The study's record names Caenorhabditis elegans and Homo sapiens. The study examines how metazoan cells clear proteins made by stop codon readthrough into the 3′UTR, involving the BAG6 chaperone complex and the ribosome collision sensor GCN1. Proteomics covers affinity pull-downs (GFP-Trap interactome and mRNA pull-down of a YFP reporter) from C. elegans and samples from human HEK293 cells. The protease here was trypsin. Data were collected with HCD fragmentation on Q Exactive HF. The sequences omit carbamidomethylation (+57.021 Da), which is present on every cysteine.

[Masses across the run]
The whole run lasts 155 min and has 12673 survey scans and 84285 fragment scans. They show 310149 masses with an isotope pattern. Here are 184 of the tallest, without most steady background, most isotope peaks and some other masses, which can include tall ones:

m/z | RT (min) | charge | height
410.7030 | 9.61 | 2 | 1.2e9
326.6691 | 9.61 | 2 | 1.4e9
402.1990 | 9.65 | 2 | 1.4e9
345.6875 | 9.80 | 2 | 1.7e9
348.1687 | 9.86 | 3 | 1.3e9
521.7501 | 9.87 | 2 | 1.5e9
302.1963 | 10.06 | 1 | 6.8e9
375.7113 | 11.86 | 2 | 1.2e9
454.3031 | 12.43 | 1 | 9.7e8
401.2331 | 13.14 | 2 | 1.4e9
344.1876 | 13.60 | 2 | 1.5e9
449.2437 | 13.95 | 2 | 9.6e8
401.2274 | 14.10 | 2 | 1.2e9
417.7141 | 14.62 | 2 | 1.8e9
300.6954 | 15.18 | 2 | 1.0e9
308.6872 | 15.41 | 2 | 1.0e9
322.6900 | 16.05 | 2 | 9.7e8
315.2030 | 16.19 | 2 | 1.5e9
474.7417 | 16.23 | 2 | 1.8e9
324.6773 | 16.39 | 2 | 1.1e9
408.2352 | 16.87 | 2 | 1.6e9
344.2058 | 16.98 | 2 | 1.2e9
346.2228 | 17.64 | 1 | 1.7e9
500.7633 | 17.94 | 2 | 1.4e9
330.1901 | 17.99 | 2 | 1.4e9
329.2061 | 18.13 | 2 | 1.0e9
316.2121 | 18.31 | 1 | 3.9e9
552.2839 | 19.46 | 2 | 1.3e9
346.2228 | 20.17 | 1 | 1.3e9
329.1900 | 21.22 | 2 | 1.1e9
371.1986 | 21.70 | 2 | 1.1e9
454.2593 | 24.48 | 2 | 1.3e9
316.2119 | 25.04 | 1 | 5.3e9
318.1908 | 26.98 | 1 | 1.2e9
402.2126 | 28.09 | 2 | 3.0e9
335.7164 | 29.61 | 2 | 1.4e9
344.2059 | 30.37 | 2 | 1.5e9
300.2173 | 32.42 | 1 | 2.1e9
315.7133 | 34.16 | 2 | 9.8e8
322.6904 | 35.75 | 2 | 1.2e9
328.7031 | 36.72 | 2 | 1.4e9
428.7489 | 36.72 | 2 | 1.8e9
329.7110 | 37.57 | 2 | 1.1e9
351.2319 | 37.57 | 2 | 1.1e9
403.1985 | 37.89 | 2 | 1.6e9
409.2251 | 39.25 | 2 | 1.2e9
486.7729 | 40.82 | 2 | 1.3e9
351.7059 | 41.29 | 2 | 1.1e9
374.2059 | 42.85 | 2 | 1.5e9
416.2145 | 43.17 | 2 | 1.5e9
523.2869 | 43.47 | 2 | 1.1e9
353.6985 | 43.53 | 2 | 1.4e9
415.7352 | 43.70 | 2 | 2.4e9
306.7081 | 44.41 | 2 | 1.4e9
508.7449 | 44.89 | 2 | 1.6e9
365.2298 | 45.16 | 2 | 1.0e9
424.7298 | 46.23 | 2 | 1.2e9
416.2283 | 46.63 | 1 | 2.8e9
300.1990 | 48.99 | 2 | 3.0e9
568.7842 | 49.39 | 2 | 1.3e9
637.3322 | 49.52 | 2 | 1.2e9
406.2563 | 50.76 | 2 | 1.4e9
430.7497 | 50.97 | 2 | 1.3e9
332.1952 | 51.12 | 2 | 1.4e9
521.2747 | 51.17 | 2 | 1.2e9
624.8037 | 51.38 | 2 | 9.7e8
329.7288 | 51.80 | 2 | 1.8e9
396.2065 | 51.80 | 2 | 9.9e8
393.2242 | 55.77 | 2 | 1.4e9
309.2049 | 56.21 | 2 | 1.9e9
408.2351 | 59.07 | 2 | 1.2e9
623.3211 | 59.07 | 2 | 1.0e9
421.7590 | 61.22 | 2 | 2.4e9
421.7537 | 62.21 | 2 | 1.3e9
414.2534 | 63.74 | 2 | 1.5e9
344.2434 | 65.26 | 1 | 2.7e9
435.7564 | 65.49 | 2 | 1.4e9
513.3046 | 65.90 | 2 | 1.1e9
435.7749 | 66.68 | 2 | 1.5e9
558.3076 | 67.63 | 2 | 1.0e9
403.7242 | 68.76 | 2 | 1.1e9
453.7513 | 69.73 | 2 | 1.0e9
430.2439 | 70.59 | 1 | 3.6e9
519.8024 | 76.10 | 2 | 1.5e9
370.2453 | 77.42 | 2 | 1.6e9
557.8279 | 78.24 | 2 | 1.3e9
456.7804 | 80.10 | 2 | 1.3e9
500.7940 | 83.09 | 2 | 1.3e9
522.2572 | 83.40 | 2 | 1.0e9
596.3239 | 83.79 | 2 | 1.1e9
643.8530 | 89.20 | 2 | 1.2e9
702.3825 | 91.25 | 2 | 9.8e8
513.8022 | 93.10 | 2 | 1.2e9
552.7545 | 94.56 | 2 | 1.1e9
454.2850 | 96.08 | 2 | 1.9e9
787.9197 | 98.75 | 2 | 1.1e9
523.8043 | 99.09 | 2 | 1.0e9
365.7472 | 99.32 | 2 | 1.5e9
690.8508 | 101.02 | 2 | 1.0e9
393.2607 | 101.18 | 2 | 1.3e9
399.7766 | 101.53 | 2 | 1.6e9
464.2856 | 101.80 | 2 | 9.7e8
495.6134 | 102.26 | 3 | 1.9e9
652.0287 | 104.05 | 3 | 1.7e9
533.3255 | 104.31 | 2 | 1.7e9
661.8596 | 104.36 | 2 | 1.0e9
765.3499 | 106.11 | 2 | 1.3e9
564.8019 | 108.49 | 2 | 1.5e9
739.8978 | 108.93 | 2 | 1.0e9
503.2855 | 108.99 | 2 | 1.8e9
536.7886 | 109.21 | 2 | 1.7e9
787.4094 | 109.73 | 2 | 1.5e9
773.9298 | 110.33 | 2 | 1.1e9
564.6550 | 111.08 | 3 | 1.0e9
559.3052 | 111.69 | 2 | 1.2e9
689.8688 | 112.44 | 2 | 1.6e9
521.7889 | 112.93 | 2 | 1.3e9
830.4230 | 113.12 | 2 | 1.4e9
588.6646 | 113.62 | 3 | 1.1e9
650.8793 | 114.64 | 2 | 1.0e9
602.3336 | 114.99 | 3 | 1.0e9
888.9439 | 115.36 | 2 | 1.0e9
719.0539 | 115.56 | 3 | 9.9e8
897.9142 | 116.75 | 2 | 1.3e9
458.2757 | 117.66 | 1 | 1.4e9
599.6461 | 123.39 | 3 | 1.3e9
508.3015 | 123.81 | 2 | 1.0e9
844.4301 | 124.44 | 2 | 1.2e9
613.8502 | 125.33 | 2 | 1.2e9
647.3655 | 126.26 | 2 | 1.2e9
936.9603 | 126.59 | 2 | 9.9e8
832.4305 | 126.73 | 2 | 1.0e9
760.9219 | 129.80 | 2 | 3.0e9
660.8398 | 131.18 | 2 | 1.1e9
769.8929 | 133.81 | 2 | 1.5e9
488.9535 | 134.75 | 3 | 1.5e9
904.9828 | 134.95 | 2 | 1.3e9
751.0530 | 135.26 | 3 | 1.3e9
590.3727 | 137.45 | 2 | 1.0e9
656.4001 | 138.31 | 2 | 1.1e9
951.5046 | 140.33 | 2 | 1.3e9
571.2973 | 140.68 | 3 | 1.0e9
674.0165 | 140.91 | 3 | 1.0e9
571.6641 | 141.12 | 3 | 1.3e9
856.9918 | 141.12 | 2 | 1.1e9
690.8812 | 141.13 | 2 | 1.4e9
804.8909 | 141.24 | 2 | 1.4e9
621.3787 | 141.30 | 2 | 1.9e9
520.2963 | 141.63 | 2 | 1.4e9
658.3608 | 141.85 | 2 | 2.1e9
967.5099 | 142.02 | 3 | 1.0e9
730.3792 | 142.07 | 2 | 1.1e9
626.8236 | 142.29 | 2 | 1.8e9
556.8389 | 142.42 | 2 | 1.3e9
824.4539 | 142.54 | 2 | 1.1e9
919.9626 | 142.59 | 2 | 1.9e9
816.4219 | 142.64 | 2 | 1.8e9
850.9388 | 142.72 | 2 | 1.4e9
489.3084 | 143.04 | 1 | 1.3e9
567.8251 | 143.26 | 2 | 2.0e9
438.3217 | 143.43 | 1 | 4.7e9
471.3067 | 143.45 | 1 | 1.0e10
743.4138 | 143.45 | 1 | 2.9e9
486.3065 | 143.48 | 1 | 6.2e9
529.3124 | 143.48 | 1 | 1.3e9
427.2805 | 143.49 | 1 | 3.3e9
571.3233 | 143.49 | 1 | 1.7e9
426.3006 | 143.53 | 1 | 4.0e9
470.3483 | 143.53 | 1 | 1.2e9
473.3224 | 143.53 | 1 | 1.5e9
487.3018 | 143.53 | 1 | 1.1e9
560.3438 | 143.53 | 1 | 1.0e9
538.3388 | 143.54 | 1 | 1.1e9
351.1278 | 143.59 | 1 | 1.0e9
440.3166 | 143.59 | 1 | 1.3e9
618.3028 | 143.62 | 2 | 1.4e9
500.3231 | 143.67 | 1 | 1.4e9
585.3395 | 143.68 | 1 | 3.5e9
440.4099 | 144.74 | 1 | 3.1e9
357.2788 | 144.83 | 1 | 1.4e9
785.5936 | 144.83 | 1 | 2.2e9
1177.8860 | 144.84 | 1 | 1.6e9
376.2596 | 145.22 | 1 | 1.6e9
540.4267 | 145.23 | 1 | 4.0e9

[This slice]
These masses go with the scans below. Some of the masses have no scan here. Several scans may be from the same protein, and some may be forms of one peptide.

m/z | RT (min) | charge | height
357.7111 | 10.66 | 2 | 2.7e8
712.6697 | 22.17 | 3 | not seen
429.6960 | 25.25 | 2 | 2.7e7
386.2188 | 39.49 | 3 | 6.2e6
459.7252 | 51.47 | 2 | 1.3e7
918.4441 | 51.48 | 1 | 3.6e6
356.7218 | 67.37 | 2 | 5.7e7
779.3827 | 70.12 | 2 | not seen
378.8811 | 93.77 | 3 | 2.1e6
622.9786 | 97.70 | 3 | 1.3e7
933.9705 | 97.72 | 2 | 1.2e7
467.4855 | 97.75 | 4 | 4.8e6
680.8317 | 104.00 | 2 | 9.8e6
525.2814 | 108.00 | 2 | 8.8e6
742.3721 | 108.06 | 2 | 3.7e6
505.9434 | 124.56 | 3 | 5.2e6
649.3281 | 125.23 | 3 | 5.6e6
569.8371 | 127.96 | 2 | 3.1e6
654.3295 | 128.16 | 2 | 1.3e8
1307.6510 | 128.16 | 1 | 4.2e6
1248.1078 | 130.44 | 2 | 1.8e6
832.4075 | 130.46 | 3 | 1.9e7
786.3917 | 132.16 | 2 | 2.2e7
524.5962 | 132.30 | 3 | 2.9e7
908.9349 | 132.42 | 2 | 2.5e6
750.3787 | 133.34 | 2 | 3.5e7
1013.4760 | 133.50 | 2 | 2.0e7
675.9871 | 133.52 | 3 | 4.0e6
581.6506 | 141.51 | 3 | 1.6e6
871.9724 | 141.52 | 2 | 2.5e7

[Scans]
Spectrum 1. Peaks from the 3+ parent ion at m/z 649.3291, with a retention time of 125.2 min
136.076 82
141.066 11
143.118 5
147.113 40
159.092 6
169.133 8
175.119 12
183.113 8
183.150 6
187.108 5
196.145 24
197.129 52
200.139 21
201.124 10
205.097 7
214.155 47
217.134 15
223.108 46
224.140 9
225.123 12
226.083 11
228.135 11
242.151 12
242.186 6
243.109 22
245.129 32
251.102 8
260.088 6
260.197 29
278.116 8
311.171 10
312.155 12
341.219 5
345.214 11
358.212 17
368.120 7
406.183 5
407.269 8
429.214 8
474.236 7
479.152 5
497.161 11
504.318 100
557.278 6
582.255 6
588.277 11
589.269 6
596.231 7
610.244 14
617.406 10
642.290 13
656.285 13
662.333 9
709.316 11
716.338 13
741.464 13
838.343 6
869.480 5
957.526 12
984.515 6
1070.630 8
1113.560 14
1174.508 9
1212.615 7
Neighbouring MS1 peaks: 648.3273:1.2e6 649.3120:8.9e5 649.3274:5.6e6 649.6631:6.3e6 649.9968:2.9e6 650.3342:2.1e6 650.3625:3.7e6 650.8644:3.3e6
Fragment assignments: 147.113 y1 +K; 260.197 y2 +L; 407.269 y3 +F; 504.318 y4 +P; 617.406 y5 +I; 869.480 y7 +DH; 984.515 y8 +D; 1113.560 y9 +E; 557.278 y9 2+; 1212.615 y10 +V; 242.151 b2 +QL; 242.186 y2-H2O; 662.333 y11-NH3 2+; 224.140 b2-H2O; 225.123 b2-NH3; 311.171 b3-H2O; 312.155 b3-NH3; 474.236 b4-H2O; 588.277 b5-H2O; 589.269 b5-NH3; 716.338 b6-H2O; 1174.508 b10-H2O; 656.285 b11-H2O 2+; 214.155 a2; 183.113 LS-H2O internal; 200.139 QV-CO internal; 201.124 LS internal; 217.134 PF-CO internal; 223.108 SY-CO internal; 228.135 QV internal; 243.109 NQ internal; 245.129 PF internal; 251.102 SY internal; 278.116 YN internal; 358.212 IPF internal; 368.120 DDH internal; 497.161 EDDH internal; 136.076 Y immonium
Candidate: QLSYNQVEDDHIPFLK
Confidence: 99%
Source protein: Glutaminyl-peptide cyclotransferase (CELE_H27A22.1, G5EBT9)

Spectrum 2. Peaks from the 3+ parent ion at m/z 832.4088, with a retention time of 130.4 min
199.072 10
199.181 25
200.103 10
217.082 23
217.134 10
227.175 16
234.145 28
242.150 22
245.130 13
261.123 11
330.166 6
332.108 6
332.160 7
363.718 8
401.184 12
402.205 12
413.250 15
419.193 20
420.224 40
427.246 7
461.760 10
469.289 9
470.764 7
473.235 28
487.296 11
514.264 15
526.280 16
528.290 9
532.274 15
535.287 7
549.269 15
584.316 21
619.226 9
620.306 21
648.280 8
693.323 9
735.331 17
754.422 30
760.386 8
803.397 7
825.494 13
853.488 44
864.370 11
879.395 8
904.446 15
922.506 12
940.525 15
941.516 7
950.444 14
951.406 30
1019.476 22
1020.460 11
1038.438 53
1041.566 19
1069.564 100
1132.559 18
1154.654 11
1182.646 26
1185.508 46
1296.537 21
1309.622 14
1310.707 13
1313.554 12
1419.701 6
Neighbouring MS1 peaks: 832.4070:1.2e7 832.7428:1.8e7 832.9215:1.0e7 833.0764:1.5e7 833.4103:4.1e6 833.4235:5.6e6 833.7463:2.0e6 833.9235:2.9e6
Fragment assignments: 234.145 y2 +SK; 420.224 y3 +W; 549.269 y4 +E; 620.306 y5 +A; 735.331 y6 +D; 864.370 y7 +E; 951.406 y8 +S; 1038.438 y9 +S; 1185.508 y10 +F; 1313.554 y11 +Q; 200.103 b2 +AQ; 469.289 b4 +IR; 584.316 b5 +N[Deamidated]; 754.422 b7 +GL; 853.488 b8 +V; 427.246 b8 2+; 940.525 b9 +S; 470.764 b9 2+; 1069.564 b10 +E; 535.287 b10 2+; 1182.646 b11 +I; 1310.707 b12 +Q; 1296.537 y11-NH3; 648.280 y11-H2O 2+; 922.506 b9-H2O; 461.760 b9-H2O 2+; 526.280 b10-H2O 2+; 825.494 a8; 1041.566 a10; 1154.654 a11; 199.072 SE-H2O internal; 217.082 SE internal; 242.150 QI internal; 330.166 SEI internal; 332.108 SED internal
Candidate: AQIRN[Deamidated]GLVSEIQFSSEDAEWSK
Confidence: 98%
Source protein: Vitellogenin-4 (vit-4, P18947) (or a close relative)

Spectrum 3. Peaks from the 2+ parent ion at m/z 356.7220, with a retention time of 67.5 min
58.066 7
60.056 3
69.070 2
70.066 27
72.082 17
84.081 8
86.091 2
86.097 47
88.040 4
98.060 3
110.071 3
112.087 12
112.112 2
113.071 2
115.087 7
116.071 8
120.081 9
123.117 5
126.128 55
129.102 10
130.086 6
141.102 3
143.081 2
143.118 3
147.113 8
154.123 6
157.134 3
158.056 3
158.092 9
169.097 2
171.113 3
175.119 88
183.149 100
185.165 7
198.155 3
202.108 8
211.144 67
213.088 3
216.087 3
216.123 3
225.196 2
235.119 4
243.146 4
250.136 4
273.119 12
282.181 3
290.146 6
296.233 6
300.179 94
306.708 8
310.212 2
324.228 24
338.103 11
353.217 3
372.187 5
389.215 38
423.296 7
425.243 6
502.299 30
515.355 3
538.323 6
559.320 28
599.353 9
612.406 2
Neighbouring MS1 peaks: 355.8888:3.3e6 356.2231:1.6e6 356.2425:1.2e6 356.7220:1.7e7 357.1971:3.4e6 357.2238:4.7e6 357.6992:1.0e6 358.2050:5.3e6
Fragment assignments: none made
Candidate: not identified

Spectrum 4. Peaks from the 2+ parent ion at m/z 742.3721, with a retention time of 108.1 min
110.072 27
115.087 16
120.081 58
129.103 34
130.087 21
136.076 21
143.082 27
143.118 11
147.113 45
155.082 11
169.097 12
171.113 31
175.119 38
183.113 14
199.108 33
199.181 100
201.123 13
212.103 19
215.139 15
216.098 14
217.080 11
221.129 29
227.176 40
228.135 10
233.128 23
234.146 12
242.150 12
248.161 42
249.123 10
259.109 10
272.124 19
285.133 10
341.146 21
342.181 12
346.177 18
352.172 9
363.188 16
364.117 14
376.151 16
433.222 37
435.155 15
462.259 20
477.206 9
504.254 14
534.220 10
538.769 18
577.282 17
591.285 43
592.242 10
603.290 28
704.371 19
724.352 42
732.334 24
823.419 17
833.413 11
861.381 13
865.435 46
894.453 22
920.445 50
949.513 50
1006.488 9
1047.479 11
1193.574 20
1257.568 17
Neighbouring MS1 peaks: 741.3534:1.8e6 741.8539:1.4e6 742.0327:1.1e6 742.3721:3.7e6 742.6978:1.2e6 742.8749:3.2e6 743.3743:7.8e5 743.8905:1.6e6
Fragment assignments: 147.113 y1 +K; 248.161 y2 +T; 363.188 y3 +D; 462.259 y4 +V; 577.282 y5 +D; 724.352 y6 +F; 823.419 y7 +V; 894.453 y8 +A; 1257.568 y11 +TDM[Oxidation]; 227.176 b2 +II; 129.103 y1-H2O; 130.087 y1-NH3; 1193.574 y11-CH4SO; 199.181 a2; 364.117 TDM[Oxidation] internal; 435.155 TDM[Oxidation]A internal; 120.081 F immonium
Candidate: IITDM[Oxidation]AVFDVDTK
Confidence: 99%
Source protein: Probable succinyl-CoA:3-ketoacid coenzyme A transferase, mitochondrial (C05C10.3, Q09450)

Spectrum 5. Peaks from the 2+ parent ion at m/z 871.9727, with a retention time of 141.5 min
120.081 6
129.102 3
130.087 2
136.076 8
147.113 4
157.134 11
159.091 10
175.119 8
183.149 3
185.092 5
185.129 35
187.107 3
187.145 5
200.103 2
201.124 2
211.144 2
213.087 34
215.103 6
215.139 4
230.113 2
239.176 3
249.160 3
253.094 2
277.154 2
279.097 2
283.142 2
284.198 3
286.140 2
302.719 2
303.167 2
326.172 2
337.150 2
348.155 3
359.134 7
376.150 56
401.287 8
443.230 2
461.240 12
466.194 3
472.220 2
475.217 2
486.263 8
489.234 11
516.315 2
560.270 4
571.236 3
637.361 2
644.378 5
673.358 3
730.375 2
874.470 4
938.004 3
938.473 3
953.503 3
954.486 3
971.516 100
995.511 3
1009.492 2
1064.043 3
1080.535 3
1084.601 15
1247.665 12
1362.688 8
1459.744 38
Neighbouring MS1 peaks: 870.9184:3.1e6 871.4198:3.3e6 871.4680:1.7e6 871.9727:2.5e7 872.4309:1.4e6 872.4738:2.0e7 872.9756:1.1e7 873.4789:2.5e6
Fragment assignments: 175.119 y1 +R; 401.287 y3 +IL; 516.315 y4 +D; 644.378 y5 +Q; 874.470 y7 +TE; 971.516 y8 +P; 486.263 y8 2+; 1084.601 y9 +L; 1247.665 y10 +Y; 1362.688 y11 +D; 1459.744 y12 +P; 730.375 y12 2+; 185.129 b2 +LA; 284.198 b3 +V; 953.503 y8-H2O; 954.486 y8-NH3; 157.134 a2; 183.149 LP-CO internal; 185.092 PD-CO internal; 211.144 LP internal; 213.087 PD internal; 249.160 YL-CO internal; 277.154 YL internal; 279.097 DY internal; 376.150 PDY internal; 475.217 VPDY internal; 489.234 PDYL internal; 571.236 PTEQD internal; 136.076 Y immonium
Candidate: LAVPDYLPTEQDILR
Confidence: 99%
Source protein: Guanine nucleotide-binding protein subunit alpha (egl-30, G5EGU1)

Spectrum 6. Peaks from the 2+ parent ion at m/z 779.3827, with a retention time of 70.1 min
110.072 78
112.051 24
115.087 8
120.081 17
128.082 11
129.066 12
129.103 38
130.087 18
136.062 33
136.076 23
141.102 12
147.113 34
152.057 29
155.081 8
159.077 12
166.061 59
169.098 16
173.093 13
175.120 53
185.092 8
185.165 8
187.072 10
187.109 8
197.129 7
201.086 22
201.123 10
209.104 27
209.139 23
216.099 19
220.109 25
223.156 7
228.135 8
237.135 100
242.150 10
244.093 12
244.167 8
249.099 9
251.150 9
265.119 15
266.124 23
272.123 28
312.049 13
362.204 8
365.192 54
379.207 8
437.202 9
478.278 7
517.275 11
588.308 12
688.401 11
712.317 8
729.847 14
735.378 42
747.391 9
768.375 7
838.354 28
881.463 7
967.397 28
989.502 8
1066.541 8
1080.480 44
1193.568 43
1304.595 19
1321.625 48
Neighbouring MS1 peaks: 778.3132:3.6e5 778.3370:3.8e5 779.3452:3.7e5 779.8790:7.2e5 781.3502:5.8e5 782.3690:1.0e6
Fragment assignments: 175.120 y1 +R; 437.202 y3 +MM; 838.354 y7; 967.397 y8 +E; 1080.480 y9 +L; 1193.568 y10 +I; 1321.625 y11 +Q; 729.847 y12 2+ +H; 237.135 b2 +VH; 365.192 b3 +Q; 478.278 b4 +I; 1304.595 y11-NH3; 209.139 a2; 159.077 GT internal; 187.072 EG internal; 216.099 TN internal; 242.150 QI internal; 244.093 NE internal; 266.124 HQ internal; 379.207 HQI internal; 110.072 H immonium
Candidate: VHQILEGTNEMMR
Confidence: 99%
Source protein: Isobutyryl-CoA dehydrogenase, mitochondrial (acdh-9, Q95YB2)

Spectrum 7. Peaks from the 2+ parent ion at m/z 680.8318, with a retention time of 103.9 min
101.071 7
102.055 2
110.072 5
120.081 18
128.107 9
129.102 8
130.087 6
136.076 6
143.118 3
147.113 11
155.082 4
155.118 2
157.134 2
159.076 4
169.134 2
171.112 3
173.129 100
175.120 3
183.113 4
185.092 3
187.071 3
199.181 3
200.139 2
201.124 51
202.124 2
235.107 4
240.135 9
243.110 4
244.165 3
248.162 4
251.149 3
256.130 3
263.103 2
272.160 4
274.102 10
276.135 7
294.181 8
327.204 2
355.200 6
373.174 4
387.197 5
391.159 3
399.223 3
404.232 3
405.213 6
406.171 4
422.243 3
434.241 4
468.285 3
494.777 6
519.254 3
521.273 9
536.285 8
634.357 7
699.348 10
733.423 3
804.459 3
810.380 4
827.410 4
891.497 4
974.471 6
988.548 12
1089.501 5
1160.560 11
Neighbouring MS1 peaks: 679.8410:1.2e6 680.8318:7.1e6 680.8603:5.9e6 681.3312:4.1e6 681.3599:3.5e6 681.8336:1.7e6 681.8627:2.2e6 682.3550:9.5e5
Fragment assignments: 147.113 y1 +K; 294.181 y2 +F; 422.243 y3 +Q; 536.285 y4 +N; 699.348 y5 +Y; 827.410 y6 +Q; 974.471 y7 +F; 1089.501 y8 +D; 1160.560 y9 +A; 201.124 b2 +SL; 272.160 b3 +A; 129.102 y1-H2O; 130.087 y1-NH3; 404.232 y3-H2O; 405.213 y3-NH3; 519.254 y4-NH3; 810.380 y6-NH3; 183.113 b2-H2O; 173.129 a2; 244.165 a3; 159.076 AD-CO internal; 187.071 AD internal; 235.107 DF-CO internal; 243.110 NQ internal; 263.103 DF internal; 276.135 FQ internal; 391.159 DFQ internal; 406.171 QYN internal; 101.071 Q immonium; 120.081 F immonium; 136.076 Y immonium
Candidate: SLADFQYNQFK
Confidence: 99%
Source protein: Isobutyryl-CoA dehydrogenase, mitochondrial (acdh-9, Q95YB2)

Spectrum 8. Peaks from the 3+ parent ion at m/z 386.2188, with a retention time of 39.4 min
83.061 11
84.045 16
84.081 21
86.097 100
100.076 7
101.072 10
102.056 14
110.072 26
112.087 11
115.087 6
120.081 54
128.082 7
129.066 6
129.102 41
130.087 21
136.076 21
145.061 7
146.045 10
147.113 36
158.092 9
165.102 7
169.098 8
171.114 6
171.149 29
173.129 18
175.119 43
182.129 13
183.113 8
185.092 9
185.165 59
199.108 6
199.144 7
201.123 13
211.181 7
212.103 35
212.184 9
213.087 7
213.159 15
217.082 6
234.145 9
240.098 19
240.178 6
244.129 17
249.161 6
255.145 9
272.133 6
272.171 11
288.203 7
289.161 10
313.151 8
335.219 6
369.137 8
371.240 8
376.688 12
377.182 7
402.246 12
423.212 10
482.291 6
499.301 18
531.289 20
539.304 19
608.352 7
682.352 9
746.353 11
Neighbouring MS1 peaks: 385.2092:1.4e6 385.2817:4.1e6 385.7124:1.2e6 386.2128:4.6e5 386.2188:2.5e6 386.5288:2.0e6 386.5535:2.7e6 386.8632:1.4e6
Fragment assignments: 147.113 y1 +K; 234.145 y2 +S; 746.353 y6; 423.212 y7 2+ +V; 213.159 b2 +VI; 129.102 y1-H2O; 130.087 y1-NH3; 682.352 y6-CH4SO; 185.165 a2; 84.045 E-H2O immonium; 84.081 K-NH3 immonium; 86.097 L/I immonium; 102.056 E immonium; 110.072 H immonium
Candidate: VIVVM[Oxidation]EHVSK
Confidence: 99%
Source protein: Probable succinyl-CoA:3-ketoacid coenzyme A transferase, mitochondrial (C05C10.3, Q09450)

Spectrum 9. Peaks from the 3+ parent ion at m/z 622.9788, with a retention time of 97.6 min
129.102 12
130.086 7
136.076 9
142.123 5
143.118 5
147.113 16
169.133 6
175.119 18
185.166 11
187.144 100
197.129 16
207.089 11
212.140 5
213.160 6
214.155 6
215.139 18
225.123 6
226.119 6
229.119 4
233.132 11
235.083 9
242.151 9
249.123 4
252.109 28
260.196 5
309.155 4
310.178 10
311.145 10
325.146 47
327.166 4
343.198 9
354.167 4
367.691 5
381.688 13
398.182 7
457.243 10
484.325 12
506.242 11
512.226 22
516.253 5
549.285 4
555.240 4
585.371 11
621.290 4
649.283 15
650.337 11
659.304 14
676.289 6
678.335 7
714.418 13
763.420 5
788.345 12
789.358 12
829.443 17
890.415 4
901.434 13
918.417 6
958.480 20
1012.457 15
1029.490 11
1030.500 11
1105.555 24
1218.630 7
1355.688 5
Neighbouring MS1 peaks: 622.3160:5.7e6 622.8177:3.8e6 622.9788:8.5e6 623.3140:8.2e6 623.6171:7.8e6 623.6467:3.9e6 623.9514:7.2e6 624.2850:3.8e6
Fragment assignments: 175.119 y1 +R; 484.325 y4 +PIV; 585.371 y5 +T; 714.418 y6 +E; 829.443 y7 +D; 958.480 y8 +E; 1105.555 y9 +F; 1218.630 y10 +L; 1355.688 y11 +H; 252.109 b2 +HN; 512.226 b4 +PY; 649.283 b5 +H; 325.146 b5 2+; 381.688 b6 2+ +L; 235.083 b2-NH3; 621.290 a5; 398.182 PYH internal; 136.076 Y immonium
Candidate: HNPYHLFEDETPIVR
Confidence: 99%
Source protein: Ribosome production factor 2 homolog (Y54E10A.10, Q9N3F0)
Further peaks fit a co-eluting peptide: TIQIESDFYK [z=2] - 147.113 y1; 215.139 b2; 310.178 y2; 343.198 b3; 457.243 y3; 659.304 y5; 788.345 y6; 901.434 y7; 1029.490 y8

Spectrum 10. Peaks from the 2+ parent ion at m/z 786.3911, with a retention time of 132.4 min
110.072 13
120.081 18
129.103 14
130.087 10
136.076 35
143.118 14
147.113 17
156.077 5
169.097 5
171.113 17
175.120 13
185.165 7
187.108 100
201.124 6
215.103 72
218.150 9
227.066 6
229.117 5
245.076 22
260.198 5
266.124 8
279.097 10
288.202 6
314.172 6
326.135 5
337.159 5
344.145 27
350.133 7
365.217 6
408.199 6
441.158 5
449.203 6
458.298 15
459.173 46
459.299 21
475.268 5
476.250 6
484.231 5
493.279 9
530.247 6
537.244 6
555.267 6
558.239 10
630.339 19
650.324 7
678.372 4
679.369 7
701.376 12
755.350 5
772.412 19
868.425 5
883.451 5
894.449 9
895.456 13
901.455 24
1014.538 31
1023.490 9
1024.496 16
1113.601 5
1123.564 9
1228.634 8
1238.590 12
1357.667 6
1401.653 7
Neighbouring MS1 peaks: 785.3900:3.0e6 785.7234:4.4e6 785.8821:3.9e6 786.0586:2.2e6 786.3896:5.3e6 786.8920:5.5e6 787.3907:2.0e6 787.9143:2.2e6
Fragment assignments: 147.113 y1 +K; 218.150 y2 +A; 365.217 y3 +F; 493.279 y4 +Q; 630.339 y5 +H; 701.376 y6 +A; 772.412 y7 +A; 901.455 y8 +E; 1014.538 y9 +L; 1113.601 y10 +V; 1228.634 y11 +D; 1357.667 y12 +E; 215.103 b2 +DV; 344.145 b3 +E; 459.173 b4 +D; 558.239 b5 +V; 129.103 y1-H2O; 130.087 y1-NH3; 201.124 y2-NH3; 475.268 y4-H2O; 476.250 y4-NH3; 883.451 y8-H2O; 326.135 b3-H2O; 441.158 b4-H2O; 187.108 a2; 530.247 a5; 227.066 ED-H2O internal; 229.117 VE internal; 245.076 ED internal; 266.124 HQ internal; 314.172 LEA internal; 408.199 AAHQ internal; 484.231 AHQF internal; 110.072 H immonium; 120.081 F immonium
Candidate: DVEDVLEAAHQFAK
Confidence: 99%
Source protein: Isobutyryl-CoA dehydrogenase, mitochondrial (acdh-9, Q95YB2)

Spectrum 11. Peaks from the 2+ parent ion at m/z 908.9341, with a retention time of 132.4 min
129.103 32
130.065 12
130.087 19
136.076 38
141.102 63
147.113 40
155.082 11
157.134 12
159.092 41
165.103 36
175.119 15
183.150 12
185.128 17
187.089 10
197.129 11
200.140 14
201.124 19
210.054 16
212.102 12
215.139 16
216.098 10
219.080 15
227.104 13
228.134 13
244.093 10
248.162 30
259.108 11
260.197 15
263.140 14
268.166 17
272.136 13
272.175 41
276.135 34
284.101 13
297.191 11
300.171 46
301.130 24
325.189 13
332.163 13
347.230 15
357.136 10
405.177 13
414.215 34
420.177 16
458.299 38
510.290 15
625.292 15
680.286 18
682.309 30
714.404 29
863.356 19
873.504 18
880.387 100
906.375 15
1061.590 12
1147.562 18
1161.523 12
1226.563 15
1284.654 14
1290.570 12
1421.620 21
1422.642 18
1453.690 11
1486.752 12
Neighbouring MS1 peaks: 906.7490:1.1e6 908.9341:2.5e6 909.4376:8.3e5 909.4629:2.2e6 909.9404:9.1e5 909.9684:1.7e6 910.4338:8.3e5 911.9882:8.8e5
Fragment assignments: 147.113 y1 +K; 248.162 y2 +T; 347.230 y3 +V; 510.290 y4 +Y; 1161.523 y9; 1290.570 y10 +E; 300.171 b2 +IW; 414.215 b3 +N; 129.103 y1-H2O; 130.087 y1-NH3; 1226.563 y10-CH4SO; 1453.690 y12-CH4SO; 272.175 a2; 136.076 Y immonium; 159.092 W immonium
Candidate: IWNLENDM[Oxidation]FQYVTK
Confidence: 99%
Source protein: Transmembrane GTPase fzo-1 (fzo-1, Q23424)

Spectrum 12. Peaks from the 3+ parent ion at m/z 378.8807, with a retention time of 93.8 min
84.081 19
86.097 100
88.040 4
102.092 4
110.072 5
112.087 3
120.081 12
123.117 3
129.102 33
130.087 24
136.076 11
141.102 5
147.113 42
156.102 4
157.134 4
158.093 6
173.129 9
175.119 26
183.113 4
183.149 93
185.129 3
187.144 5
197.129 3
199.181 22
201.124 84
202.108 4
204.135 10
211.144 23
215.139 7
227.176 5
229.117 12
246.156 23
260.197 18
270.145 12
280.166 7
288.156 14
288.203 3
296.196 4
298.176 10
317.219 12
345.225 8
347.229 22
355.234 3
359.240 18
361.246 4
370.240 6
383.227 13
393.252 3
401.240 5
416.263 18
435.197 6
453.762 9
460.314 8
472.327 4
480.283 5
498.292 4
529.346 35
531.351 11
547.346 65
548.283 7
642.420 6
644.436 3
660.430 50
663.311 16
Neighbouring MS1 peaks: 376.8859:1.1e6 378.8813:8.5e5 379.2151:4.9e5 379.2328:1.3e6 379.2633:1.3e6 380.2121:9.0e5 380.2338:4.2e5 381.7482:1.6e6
Fragment assignments: 175.119 y1 +R; 246.156 y2 +A; 359.240 y3 +L; 472.327 y4 +L; 453.762 y7 2+ +RYD; 229.117 b2 +DI; 548.283 b4 +RY; 663.311 b5 +D; 158.093 y1-NH3; 88.040 a1; 201.124 a2; 435.197 RYD internal; 86.097 L/I immonium; 112.087 R-NH3 immonium; 136.076 Y immonium
Candidate: DIRYDLLAR
Confidence: 99%
Source protein: 26S proteasome regulatory subunit 7 (rpt-1, Q18787)

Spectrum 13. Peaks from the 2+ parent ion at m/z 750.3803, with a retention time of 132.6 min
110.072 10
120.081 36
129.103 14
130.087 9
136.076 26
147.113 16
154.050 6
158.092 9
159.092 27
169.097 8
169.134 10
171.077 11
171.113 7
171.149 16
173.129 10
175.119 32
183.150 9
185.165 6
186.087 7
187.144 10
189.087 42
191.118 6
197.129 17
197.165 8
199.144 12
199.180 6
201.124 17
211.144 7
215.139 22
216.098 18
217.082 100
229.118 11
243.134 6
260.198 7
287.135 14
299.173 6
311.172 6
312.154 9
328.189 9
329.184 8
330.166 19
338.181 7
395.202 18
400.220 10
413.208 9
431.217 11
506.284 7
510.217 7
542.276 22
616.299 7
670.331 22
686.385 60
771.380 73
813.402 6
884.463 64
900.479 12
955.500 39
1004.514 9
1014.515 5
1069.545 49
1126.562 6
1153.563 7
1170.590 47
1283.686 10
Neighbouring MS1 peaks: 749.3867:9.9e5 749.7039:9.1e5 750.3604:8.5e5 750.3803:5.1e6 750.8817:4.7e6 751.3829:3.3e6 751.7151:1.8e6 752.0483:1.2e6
Fragment assignments: 175.119 y1 +R; 338.181 y2 +Y; 395.202 y3 +G; 542.276 y4 +F; 670.331 y5 +Q; 771.380 y6 +T; 884.463 y7 +L; 955.500 y8 +A; 1069.545 y9 +N; 1170.590 y10 +T; 1283.686 y11 +L; 217.082 b2 +SE; 330.166 b3 +L; 431.217 b4 +T; 616.299 b6 +NA; 158.092 y1-NH3; 1153.563 y10-NH3; 312.154 b3-H2O; 413.208 b4-H2O; 813.402 b8-NH3; 189.087 a2; 186.087 NA internal; 187.144 LT-CO internal; 197.129 LT-H2O internal; 215.139 LT internal; 216.098 TN internal; 243.134 EL internal; 287.135 TNA internal; 299.173 NAL internal; 311.172 LTN-H2O internal; 329.184 LTN internal; 400.220 LTNA internal; 120.081 F immonium; 136.076 Y immonium
Candidate: SELTNALTQFGYR
Confidence: 99%
Source protein: EF-hand domain-containing protein (CELE_M04F3.4, Q95Y96)

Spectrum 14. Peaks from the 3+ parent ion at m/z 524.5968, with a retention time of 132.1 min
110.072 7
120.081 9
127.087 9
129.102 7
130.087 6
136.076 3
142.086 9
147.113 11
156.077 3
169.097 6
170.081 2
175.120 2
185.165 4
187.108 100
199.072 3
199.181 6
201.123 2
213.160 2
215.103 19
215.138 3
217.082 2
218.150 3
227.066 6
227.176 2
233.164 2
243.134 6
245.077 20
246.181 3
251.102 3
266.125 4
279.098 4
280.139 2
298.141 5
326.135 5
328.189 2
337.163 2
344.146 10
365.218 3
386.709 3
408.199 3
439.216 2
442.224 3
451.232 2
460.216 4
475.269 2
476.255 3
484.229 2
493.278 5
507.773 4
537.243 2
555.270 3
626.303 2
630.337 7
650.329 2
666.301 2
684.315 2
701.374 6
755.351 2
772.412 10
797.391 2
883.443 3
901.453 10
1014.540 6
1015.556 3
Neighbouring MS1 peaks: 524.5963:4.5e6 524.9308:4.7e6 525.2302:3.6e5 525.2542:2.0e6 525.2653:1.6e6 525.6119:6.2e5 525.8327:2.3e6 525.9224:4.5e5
Same neutral mass as scan 10, at another charge and at about the same time. Shared peaks include that scan's y2, y3, y4, y5, y6, y7, y8 and y9.
Fragment assignments: 147.113 y1 +K; 218.150 y2 +A; 365.218 y3 +F; 493.278 y4 +Q; 630.337 y5 +H; 701.374 y6 +A; 772.412 y7 +A; 386.709 y7 2+; 901.453 y8 +E; 451.232 y8 2+; 1014.540 y9 +L; 507.773 y9 2+; 215.103 b2 +DV; 344.146 b3 +E; 129.102 y1-H2O; 130.087 y1-NH3; 201.123 y2-NH3; 475.269 y4-H2O; 476.255 y4-NH3; 883.443 y8-H2O; 442.224 y8-H2O 2+; 326.135 b3-H2O; 187.108 a2; 185.165 VL-CO internal; 213.160 VL internal; 215.138 LE-CO internal; 217.082 ED-CO internal; 227.066 ED-H2O internal; 243.134 LE internal; 245.077 ED internal; 266.125 HQ internal; 280.139 AAH internal; 328.189 DVL internal; 337.163 AHQ internal; 408.199 AAHQ internal; 484.229 AHQF internal; 110.072 H immonium; 120.081 F immonium
Candidate: DVEDVLEAAHQFAK
Confidence: 99%
Source protein: Isobutyryl-CoA dehydrogenase, mitochondrial (acdh-9, Q95YB2)

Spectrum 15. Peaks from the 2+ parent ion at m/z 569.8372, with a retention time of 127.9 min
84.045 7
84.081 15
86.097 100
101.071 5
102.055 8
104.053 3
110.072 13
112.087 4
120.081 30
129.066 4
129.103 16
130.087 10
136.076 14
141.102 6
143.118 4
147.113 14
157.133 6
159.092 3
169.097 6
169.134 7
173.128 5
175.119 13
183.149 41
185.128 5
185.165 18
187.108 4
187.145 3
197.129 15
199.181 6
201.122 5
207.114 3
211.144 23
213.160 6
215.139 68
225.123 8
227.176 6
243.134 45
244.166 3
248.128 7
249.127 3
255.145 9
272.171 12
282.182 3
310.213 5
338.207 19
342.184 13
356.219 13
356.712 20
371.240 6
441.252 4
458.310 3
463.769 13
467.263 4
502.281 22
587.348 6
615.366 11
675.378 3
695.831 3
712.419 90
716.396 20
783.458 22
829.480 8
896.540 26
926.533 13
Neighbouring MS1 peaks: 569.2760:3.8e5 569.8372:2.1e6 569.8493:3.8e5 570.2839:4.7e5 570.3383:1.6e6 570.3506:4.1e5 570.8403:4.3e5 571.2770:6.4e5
Fragment assignments: 175.119 y1 +R; 272.171 y2 +P; 371.240 y3 +V; 502.281 y4 +M; 615.366 y5 +I; 712.419 y6 +P; 356.712 y6 2+; 783.458 y7 +A; 896.540 y8 +L; 243.134 b2 +EI; 356.219 b3 +L; 255.145 y2-NH3; 225.123 b2-H2O; 338.207 b3-H2O; 102.055 a1; 215.139 a2; 141.102 AP-CO internal; 157.133 LA-CO internal; 169.097 AP internal; 169.134 VP-CO internal; 183.149 PI-CO internal; 185.128 LA internal; 197.129 VP internal; 199.181 IL-CO internal; 211.144 PI internal; 227.176 IL internal; 282.182 LAP internal; 342.184 PIM internal; 441.252 PIMV internal; 84.045 E-H2O immonium; 86.097 L/I immonium; 104.053 M immonium; 112.087 R-NH3 immonium
Candidate: EILAPIMVPR
Confidence: 99%
Source protein: Glutaminyl-peptide cyclotransferase (CELE_H27A22.1, G5EBT9)

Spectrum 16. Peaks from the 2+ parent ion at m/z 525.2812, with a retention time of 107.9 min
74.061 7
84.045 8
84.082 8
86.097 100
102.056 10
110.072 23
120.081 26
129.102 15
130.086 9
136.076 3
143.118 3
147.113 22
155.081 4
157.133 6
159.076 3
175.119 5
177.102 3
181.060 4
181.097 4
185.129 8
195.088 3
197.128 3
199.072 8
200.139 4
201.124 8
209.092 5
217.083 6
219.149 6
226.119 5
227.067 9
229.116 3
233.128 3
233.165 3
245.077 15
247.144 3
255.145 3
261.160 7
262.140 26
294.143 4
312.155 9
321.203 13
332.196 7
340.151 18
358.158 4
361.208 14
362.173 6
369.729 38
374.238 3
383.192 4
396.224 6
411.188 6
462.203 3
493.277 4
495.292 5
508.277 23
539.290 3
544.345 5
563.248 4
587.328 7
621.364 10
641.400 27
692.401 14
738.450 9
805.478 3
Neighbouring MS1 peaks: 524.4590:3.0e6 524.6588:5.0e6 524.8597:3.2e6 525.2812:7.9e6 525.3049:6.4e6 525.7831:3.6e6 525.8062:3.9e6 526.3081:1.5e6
Fragment assignments: 147.113 y1 +K; 262.140 y2 +D; 361.208 y3 +V; 508.277 y4 +F; 621.364 y5 +I; 692.401 y6 +A; 805.478 y7 +L; 245.077 b2 +ED; 358.158 b3 +L; 129.102 y1-H2O; 130.086 y1-NH3; 227.067 b2-H2O; 340.151 b3-H2O; 411.188 b4-H2O; 102.056 a1; 217.083 a2; 157.133 LA-CO internal; 185.129 LA internal; 201.124 DL-CO internal; 219.149 FV-CO internal; 229.116 DL internal; 233.165 IF-CO internal; 247.144 FV internal; 261.160 IF internal; 332.196 AIF internal; 362.173 FVD internal; 84.045 E-H2O immonium; 84.082 K-NH3 immonium; 86.097 L/I immonium; 120.081 F immonium
Candidate: EDLAIFVDK
Confidence: 99%
Source protein: Transmembrane GTPase fzo-1 (fzo-1, Q23424)

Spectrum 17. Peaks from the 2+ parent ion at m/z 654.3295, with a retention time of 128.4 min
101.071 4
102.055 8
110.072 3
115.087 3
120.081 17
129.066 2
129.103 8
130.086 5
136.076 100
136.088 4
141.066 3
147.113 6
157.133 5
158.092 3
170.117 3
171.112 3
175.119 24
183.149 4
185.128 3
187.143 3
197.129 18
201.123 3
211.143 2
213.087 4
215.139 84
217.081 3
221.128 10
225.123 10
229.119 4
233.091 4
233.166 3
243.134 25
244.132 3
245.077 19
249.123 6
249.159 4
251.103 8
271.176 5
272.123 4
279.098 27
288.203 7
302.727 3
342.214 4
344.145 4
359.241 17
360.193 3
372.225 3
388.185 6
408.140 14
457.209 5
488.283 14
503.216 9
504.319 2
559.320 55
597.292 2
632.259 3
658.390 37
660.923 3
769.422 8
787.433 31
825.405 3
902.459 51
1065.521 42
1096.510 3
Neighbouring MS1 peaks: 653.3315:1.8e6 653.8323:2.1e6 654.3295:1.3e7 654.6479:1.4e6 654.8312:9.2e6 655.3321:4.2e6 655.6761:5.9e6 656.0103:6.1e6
Fragment assignments: 175.119 y1 +R; 288.203 y2 +L; 359.241 y3 +A; 488.283 y4 +E; 559.320 y5 +A; 658.390 y6 +V; 787.433 y7 +E; 902.459 y8 +D; 1065.521 y9 +Y; 243.134 b2 +EL; 158.092 y1-NH3; 271.176 y2-NH3; 342.214 y3-NH3; 769.422 y7-H2O; 225.123 b2-H2O; 388.185 b3-H2O; 503.216 b4-H2O; 632.259 b5-H2O; 102.055 a1; 215.139 a2; 157.133 AL-CO internal; 171.112 VA internal; 185.128 AL internal; 201.123 EV-CO internal; 217.081 DE-CO internal; 229.119 EV internal; 245.077 DE internal; 251.103 YD-CO internal; 272.123 AEA internal; 279.098 YD internal; 344.145 DEV internal; 408.140 YDE internal; 136.076 Y immonium
Candidate: ELYDEVAEALR
Confidence: 99%
Source protein: Putative H/ACA ribonucleoprotein complex subunit 2-like protein (Y48A6B.3, Q9XXD4)

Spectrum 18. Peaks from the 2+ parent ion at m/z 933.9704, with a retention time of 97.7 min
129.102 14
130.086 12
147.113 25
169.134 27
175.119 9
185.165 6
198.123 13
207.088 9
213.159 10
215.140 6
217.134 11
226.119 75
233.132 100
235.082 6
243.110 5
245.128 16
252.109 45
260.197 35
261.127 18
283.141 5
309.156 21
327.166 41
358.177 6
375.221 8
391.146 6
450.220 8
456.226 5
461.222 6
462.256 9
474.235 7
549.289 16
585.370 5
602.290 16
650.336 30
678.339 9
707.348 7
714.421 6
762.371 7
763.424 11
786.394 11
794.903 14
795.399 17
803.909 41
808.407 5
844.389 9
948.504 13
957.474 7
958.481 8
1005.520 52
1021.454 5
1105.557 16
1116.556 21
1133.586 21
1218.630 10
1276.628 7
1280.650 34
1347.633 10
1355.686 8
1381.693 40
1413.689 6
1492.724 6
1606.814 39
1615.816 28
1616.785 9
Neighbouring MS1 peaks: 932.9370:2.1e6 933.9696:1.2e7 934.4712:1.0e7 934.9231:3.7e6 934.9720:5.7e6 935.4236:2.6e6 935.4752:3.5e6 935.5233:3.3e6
Same neutral mass as scan 9, at another charge and at about the same time. Shared peaks include scan 9's b2, y1, y5, y6, y8, y9, y10 and y11.
Fragment assignments: 175.119 y1 +R; 585.370 y5; 714.421 y6 +E; 958.481 y8 +ED; 1105.557 y9 +F; 1218.630 y10 +L; 1355.686 y11 +H; 678.339 y11 2+; 1615.816 y13 +PY; 808.407 y13 2+; 252.109 b2 +HN; 762.371 b6; 235.082 b2-NH3; 1021.454 b8-NH3
Candidate: HNPYHLFEDETPIVR
Confidence: 90%
Source protein: Ribosome production factor 2 homolog (Y54E10A.10, Q9N3F0)

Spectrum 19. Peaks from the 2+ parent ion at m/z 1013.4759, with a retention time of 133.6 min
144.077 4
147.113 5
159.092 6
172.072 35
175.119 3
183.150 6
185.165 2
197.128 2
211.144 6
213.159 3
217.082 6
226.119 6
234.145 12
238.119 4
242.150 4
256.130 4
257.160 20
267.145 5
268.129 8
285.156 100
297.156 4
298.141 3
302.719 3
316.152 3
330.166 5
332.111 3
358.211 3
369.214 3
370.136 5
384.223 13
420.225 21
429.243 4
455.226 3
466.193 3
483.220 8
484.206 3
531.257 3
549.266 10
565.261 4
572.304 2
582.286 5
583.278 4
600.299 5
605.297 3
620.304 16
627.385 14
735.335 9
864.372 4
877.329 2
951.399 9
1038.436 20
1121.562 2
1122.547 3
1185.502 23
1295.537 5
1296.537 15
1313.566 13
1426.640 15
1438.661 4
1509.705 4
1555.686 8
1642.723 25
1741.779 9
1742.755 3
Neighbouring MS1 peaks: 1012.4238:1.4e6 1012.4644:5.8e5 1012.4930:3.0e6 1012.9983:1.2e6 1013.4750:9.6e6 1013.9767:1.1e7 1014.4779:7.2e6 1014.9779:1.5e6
Relative to scan 2, this peptide measures about 469.27 Da lighter. Recurring here: scan 2's y4, y5, y6, y7, y8, y9, y10 and y11. Moved by the same mass: that scan's b7 to 285.156 (b3 here), b8 to 384.223 (b4 here), b10 to 600.299 (b6 here).
Fragment assignments: 147.113 y1 +K; 234.145 y2 +S; 420.225 y3 +W; 549.266 y4 +E; 620.304 y5 +A; 735.335 y6 +D; 864.372 y7 +E; 951.399 y8 +S; 1038.436 y9 +S; 1185.502 y10 +F; 1313.566 y11 +Q; 1426.640 y12 +I; 1555.686 y13 +E; 1642.723 y14 +S; 1741.779 y15 +V; 172.072 b2 +NG; 285.156 b3 +L; 384.223 b4 +V; 600.299 b6 +SE; 531.257 y4-H2O; 1296.537 y11-NH3; 267.145 b3-H2O; 268.129 b3-NH3; 582.286 b6-H2O; 583.278 b6-NH3; 144.077 a2; 257.160 a3; 572.304 a6; 185.165 LV-CO internal; 213.159 LV internal; 217.082 SE internal; 242.150 IQ internal; 298.141 VSE-H2O internal; 316.152 VSE internal; 330.166 SEI internal; 332.111 SED internal; 159.092 W immonium
Candidate: NGLVSEIQFSSEDAEWSK
Confidence: 99%
Source protein: Vitellogenin-4 (vit-4, P18947) (or a close relative)

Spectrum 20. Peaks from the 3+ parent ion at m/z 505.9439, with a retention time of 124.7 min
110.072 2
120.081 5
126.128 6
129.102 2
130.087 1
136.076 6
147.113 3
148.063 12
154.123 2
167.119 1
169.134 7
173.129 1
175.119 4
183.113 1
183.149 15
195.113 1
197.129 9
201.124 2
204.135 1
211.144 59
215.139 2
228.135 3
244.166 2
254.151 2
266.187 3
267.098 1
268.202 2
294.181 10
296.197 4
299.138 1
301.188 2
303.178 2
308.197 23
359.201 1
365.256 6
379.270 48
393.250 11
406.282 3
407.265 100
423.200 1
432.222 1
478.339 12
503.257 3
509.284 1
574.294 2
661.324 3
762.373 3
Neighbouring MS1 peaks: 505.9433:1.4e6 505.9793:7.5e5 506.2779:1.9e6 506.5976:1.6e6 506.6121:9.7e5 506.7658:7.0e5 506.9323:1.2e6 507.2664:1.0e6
Fragment assignments: 175.119 y1 +R; 303.178 y2 +Q; 432.222 y3 +E; 503.257 y4 +A; 574.294 y5 +A; 661.324 y6 +S; 762.373 y7 +T; 228.135 b2 +LN
Candidate: LNLNSVLTSAAEQR
Confidence: 90%
Source protein: Transmembrane GTPase fzo-1 (fzo-1, Q23424)

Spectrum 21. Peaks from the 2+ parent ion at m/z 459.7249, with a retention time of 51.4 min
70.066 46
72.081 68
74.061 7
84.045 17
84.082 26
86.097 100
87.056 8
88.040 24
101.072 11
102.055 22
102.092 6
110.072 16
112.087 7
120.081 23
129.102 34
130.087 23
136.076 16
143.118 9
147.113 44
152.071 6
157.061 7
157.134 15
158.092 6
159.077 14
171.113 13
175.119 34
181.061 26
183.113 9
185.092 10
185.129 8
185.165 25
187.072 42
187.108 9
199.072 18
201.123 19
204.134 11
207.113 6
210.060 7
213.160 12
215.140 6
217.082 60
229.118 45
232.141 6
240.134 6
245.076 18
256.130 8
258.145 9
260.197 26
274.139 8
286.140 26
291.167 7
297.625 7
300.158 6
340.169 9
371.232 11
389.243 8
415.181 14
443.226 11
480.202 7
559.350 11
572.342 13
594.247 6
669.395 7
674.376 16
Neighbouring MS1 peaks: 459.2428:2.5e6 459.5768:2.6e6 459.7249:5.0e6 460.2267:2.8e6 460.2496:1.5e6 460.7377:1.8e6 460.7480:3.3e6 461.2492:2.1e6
Fragment assignments: 147.113 y1 +K; 260.197 y2 +I; 389.243 y3 +E; 559.350 y5 +GL; 674.376 y6 +D; 245.076 b2 +DE; 129.102 y1-H2O; 130.087 y1-NH3; 371.232 y3-H2O; 88.040 a1; 217.082 a2; 286.140 DGL internal; 300.158 GLE internal; 415.181 EDGL internal; 84.045 E-H2O immonium; 84.082 K-NH3 immonium; 86.097 L/I immonium; 102.055 E immonium
Candidate: DEDGLEIK
Confidence: 98%
Source protein: peptidylprolyl isomerase (fkb-5, Q95Q60)

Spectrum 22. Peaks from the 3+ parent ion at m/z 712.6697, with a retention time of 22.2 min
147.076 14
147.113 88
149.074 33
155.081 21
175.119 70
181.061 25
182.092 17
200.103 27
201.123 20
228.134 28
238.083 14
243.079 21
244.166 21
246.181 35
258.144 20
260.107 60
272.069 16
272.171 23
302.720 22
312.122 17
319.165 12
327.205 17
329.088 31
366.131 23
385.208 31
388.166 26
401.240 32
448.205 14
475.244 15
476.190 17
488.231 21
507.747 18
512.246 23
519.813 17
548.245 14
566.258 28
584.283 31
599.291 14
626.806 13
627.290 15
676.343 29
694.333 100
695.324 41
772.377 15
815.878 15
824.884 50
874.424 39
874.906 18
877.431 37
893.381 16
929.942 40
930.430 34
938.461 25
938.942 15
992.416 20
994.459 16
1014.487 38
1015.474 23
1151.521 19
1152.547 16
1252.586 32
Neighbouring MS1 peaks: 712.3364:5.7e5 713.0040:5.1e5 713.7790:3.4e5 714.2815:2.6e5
Fragment assignments: 175.119 y1 +R; 877.431 y7; 1014.487 y8 +H; 507.747 y8 2+; 1151.521 y9 +H; 1252.586 y10 +T; 626.806 y10 2+; 695.324 y11 2+ +H; 824.884 y14 2+ +STA; 874.424 y15 2+ +V; 938.461 y16 2+ +Q; 260.107 b2 +MQ; 388.166 b3 +Q; 772.377 y13-H2O 2+; 815.878 y14-H2O 2+; 929.942 y16-NH3 2+; 243.079 b2-NH3
Candidate: MQQVSTAHTHHCETQAIR at M+1
Confidence: 99%
Source protein: Transmembrane GTPase fzo-1 (fzo-1, Q23424)

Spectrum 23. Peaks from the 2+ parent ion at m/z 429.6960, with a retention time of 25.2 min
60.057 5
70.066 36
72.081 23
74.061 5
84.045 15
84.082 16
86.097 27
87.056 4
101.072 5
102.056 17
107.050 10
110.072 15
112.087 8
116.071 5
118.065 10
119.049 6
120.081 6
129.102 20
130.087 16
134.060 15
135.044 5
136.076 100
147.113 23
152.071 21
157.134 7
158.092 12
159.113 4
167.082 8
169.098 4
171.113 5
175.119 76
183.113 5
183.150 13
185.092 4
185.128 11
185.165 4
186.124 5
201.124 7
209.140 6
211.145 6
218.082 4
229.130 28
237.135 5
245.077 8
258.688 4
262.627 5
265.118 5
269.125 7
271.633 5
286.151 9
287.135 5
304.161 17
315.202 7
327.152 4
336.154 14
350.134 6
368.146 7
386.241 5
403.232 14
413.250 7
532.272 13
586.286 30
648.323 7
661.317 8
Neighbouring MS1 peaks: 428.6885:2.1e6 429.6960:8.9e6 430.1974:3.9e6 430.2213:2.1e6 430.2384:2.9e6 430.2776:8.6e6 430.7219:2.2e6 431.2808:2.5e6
Fragment assignments: none made
Candidate: no peptide assigned

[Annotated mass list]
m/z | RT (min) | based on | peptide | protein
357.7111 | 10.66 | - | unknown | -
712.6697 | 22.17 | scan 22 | MQQVSTAHTHHCETQAIR at M+1 | fzo-1
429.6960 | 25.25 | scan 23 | unknown | -
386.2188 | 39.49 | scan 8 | VIVVM[Oxidation]EHVSK | C05C10.3
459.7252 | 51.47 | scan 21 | DEDGLEIK | fkb-5
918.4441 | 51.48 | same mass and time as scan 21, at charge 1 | DEDGLEIK | fkb-5
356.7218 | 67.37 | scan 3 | unknown | -
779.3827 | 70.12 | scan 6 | VHQILEGTNEMMR | acdh-9
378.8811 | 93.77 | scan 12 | DIRYDLLAR | rpt-1
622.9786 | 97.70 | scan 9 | HNPYHLFEDETPIVR | Y54E10A.10
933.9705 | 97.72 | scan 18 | HNPYHLFEDETPIVR | Y54E10A.10
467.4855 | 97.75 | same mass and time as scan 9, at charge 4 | HNPYHLFEDETPIVR | Y54E10A.10
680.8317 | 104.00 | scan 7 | SLADFQYNQFK | acdh-9
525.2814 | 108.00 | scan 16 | EDLAIFVDK | fzo-1
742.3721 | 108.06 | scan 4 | IITDM[Oxidation]AVFDVDTK | C05C10.3
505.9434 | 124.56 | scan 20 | LNLNSVLTSAAEQR | fzo-1
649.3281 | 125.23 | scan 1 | QLSYNQVEDDHIPFLK | Glutaminyl-peptide cyclotransferase (G5EBT9)
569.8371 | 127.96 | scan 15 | EILAPIMVPR | Glutaminyl-peptide cyclotransferase (G5EBT9)
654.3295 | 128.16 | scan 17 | ELYDEVAEALR | Y48A6B.3
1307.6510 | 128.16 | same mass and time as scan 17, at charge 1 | ELYDEVAEALR | Y48A6B.3
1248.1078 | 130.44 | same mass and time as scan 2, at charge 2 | AQIRN[Deamidated]GLVSEIQFSSEDAEWSK | vit-4 (or a close relative)
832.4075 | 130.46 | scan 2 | AQIRN[Deamidated]GLVSEIQFSSEDAEWSK | vit-4 (or a close relative)
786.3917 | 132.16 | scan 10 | DVEDVLEAAHQFAK | acdh-9
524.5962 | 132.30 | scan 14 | DVEDVLEAAHQFAK | acdh-9
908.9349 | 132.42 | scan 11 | IWNLENDM[Oxidation]FQYVTK | fzo-1
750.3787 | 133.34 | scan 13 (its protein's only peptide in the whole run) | SELTNALTQFGYR | EF-hand domain-containing protein (Q95Y96) (rests on one peptide)
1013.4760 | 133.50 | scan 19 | NGLVSEIQFSSEDAEWSK | vit-4 (or a close relative)
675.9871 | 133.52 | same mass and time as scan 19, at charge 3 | NGLVSEIQFSSEDAEWSK | vit-4 (or a close relative)
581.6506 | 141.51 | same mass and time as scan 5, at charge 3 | LAVPDYLPTEQDILR | egl-30
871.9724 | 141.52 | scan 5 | LAVPDYLPTEQDILR | egl-30

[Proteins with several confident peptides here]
- Scans 1 and 15: 2 peptides of Glutaminyl-peptide cyclotransferase (CELE_H27A22.1, G5EBT9). These scans cover residues 66-75 and 289-304 of its 356 residues.
- Scans 2 and 19: 2 peptides of Vitellogenin-4 (vit-4, P18947). These scans cover residues 113-134 of its 1603 residues. Each could also come from a close relative.
- Scans 4 and 8: 2 peptides of Probable succinyl-CoA:3-ketoacid coenzyme A transferase, mitochondrial (C05C10.3, Q09450). These scans cover residues 435-444 and 467-479 of its 521 residues.
- Scans 6, 7, 10 and 14: 3 peptides of Isobutyryl-CoA dehydrogenase, mitochondrial (acdh-9, Q95YB2). These scans cover residues 30-43, 296-306 and 381-393 of its 409 residues.
- Scans 11, 16, 20 and 22: 4 peptides of Transmembrane GTPase fzo-1 (fzo-1, Q23424). These scans cover residues 384-397, 474-482, 500-513 and 686-703 of its 774 residues.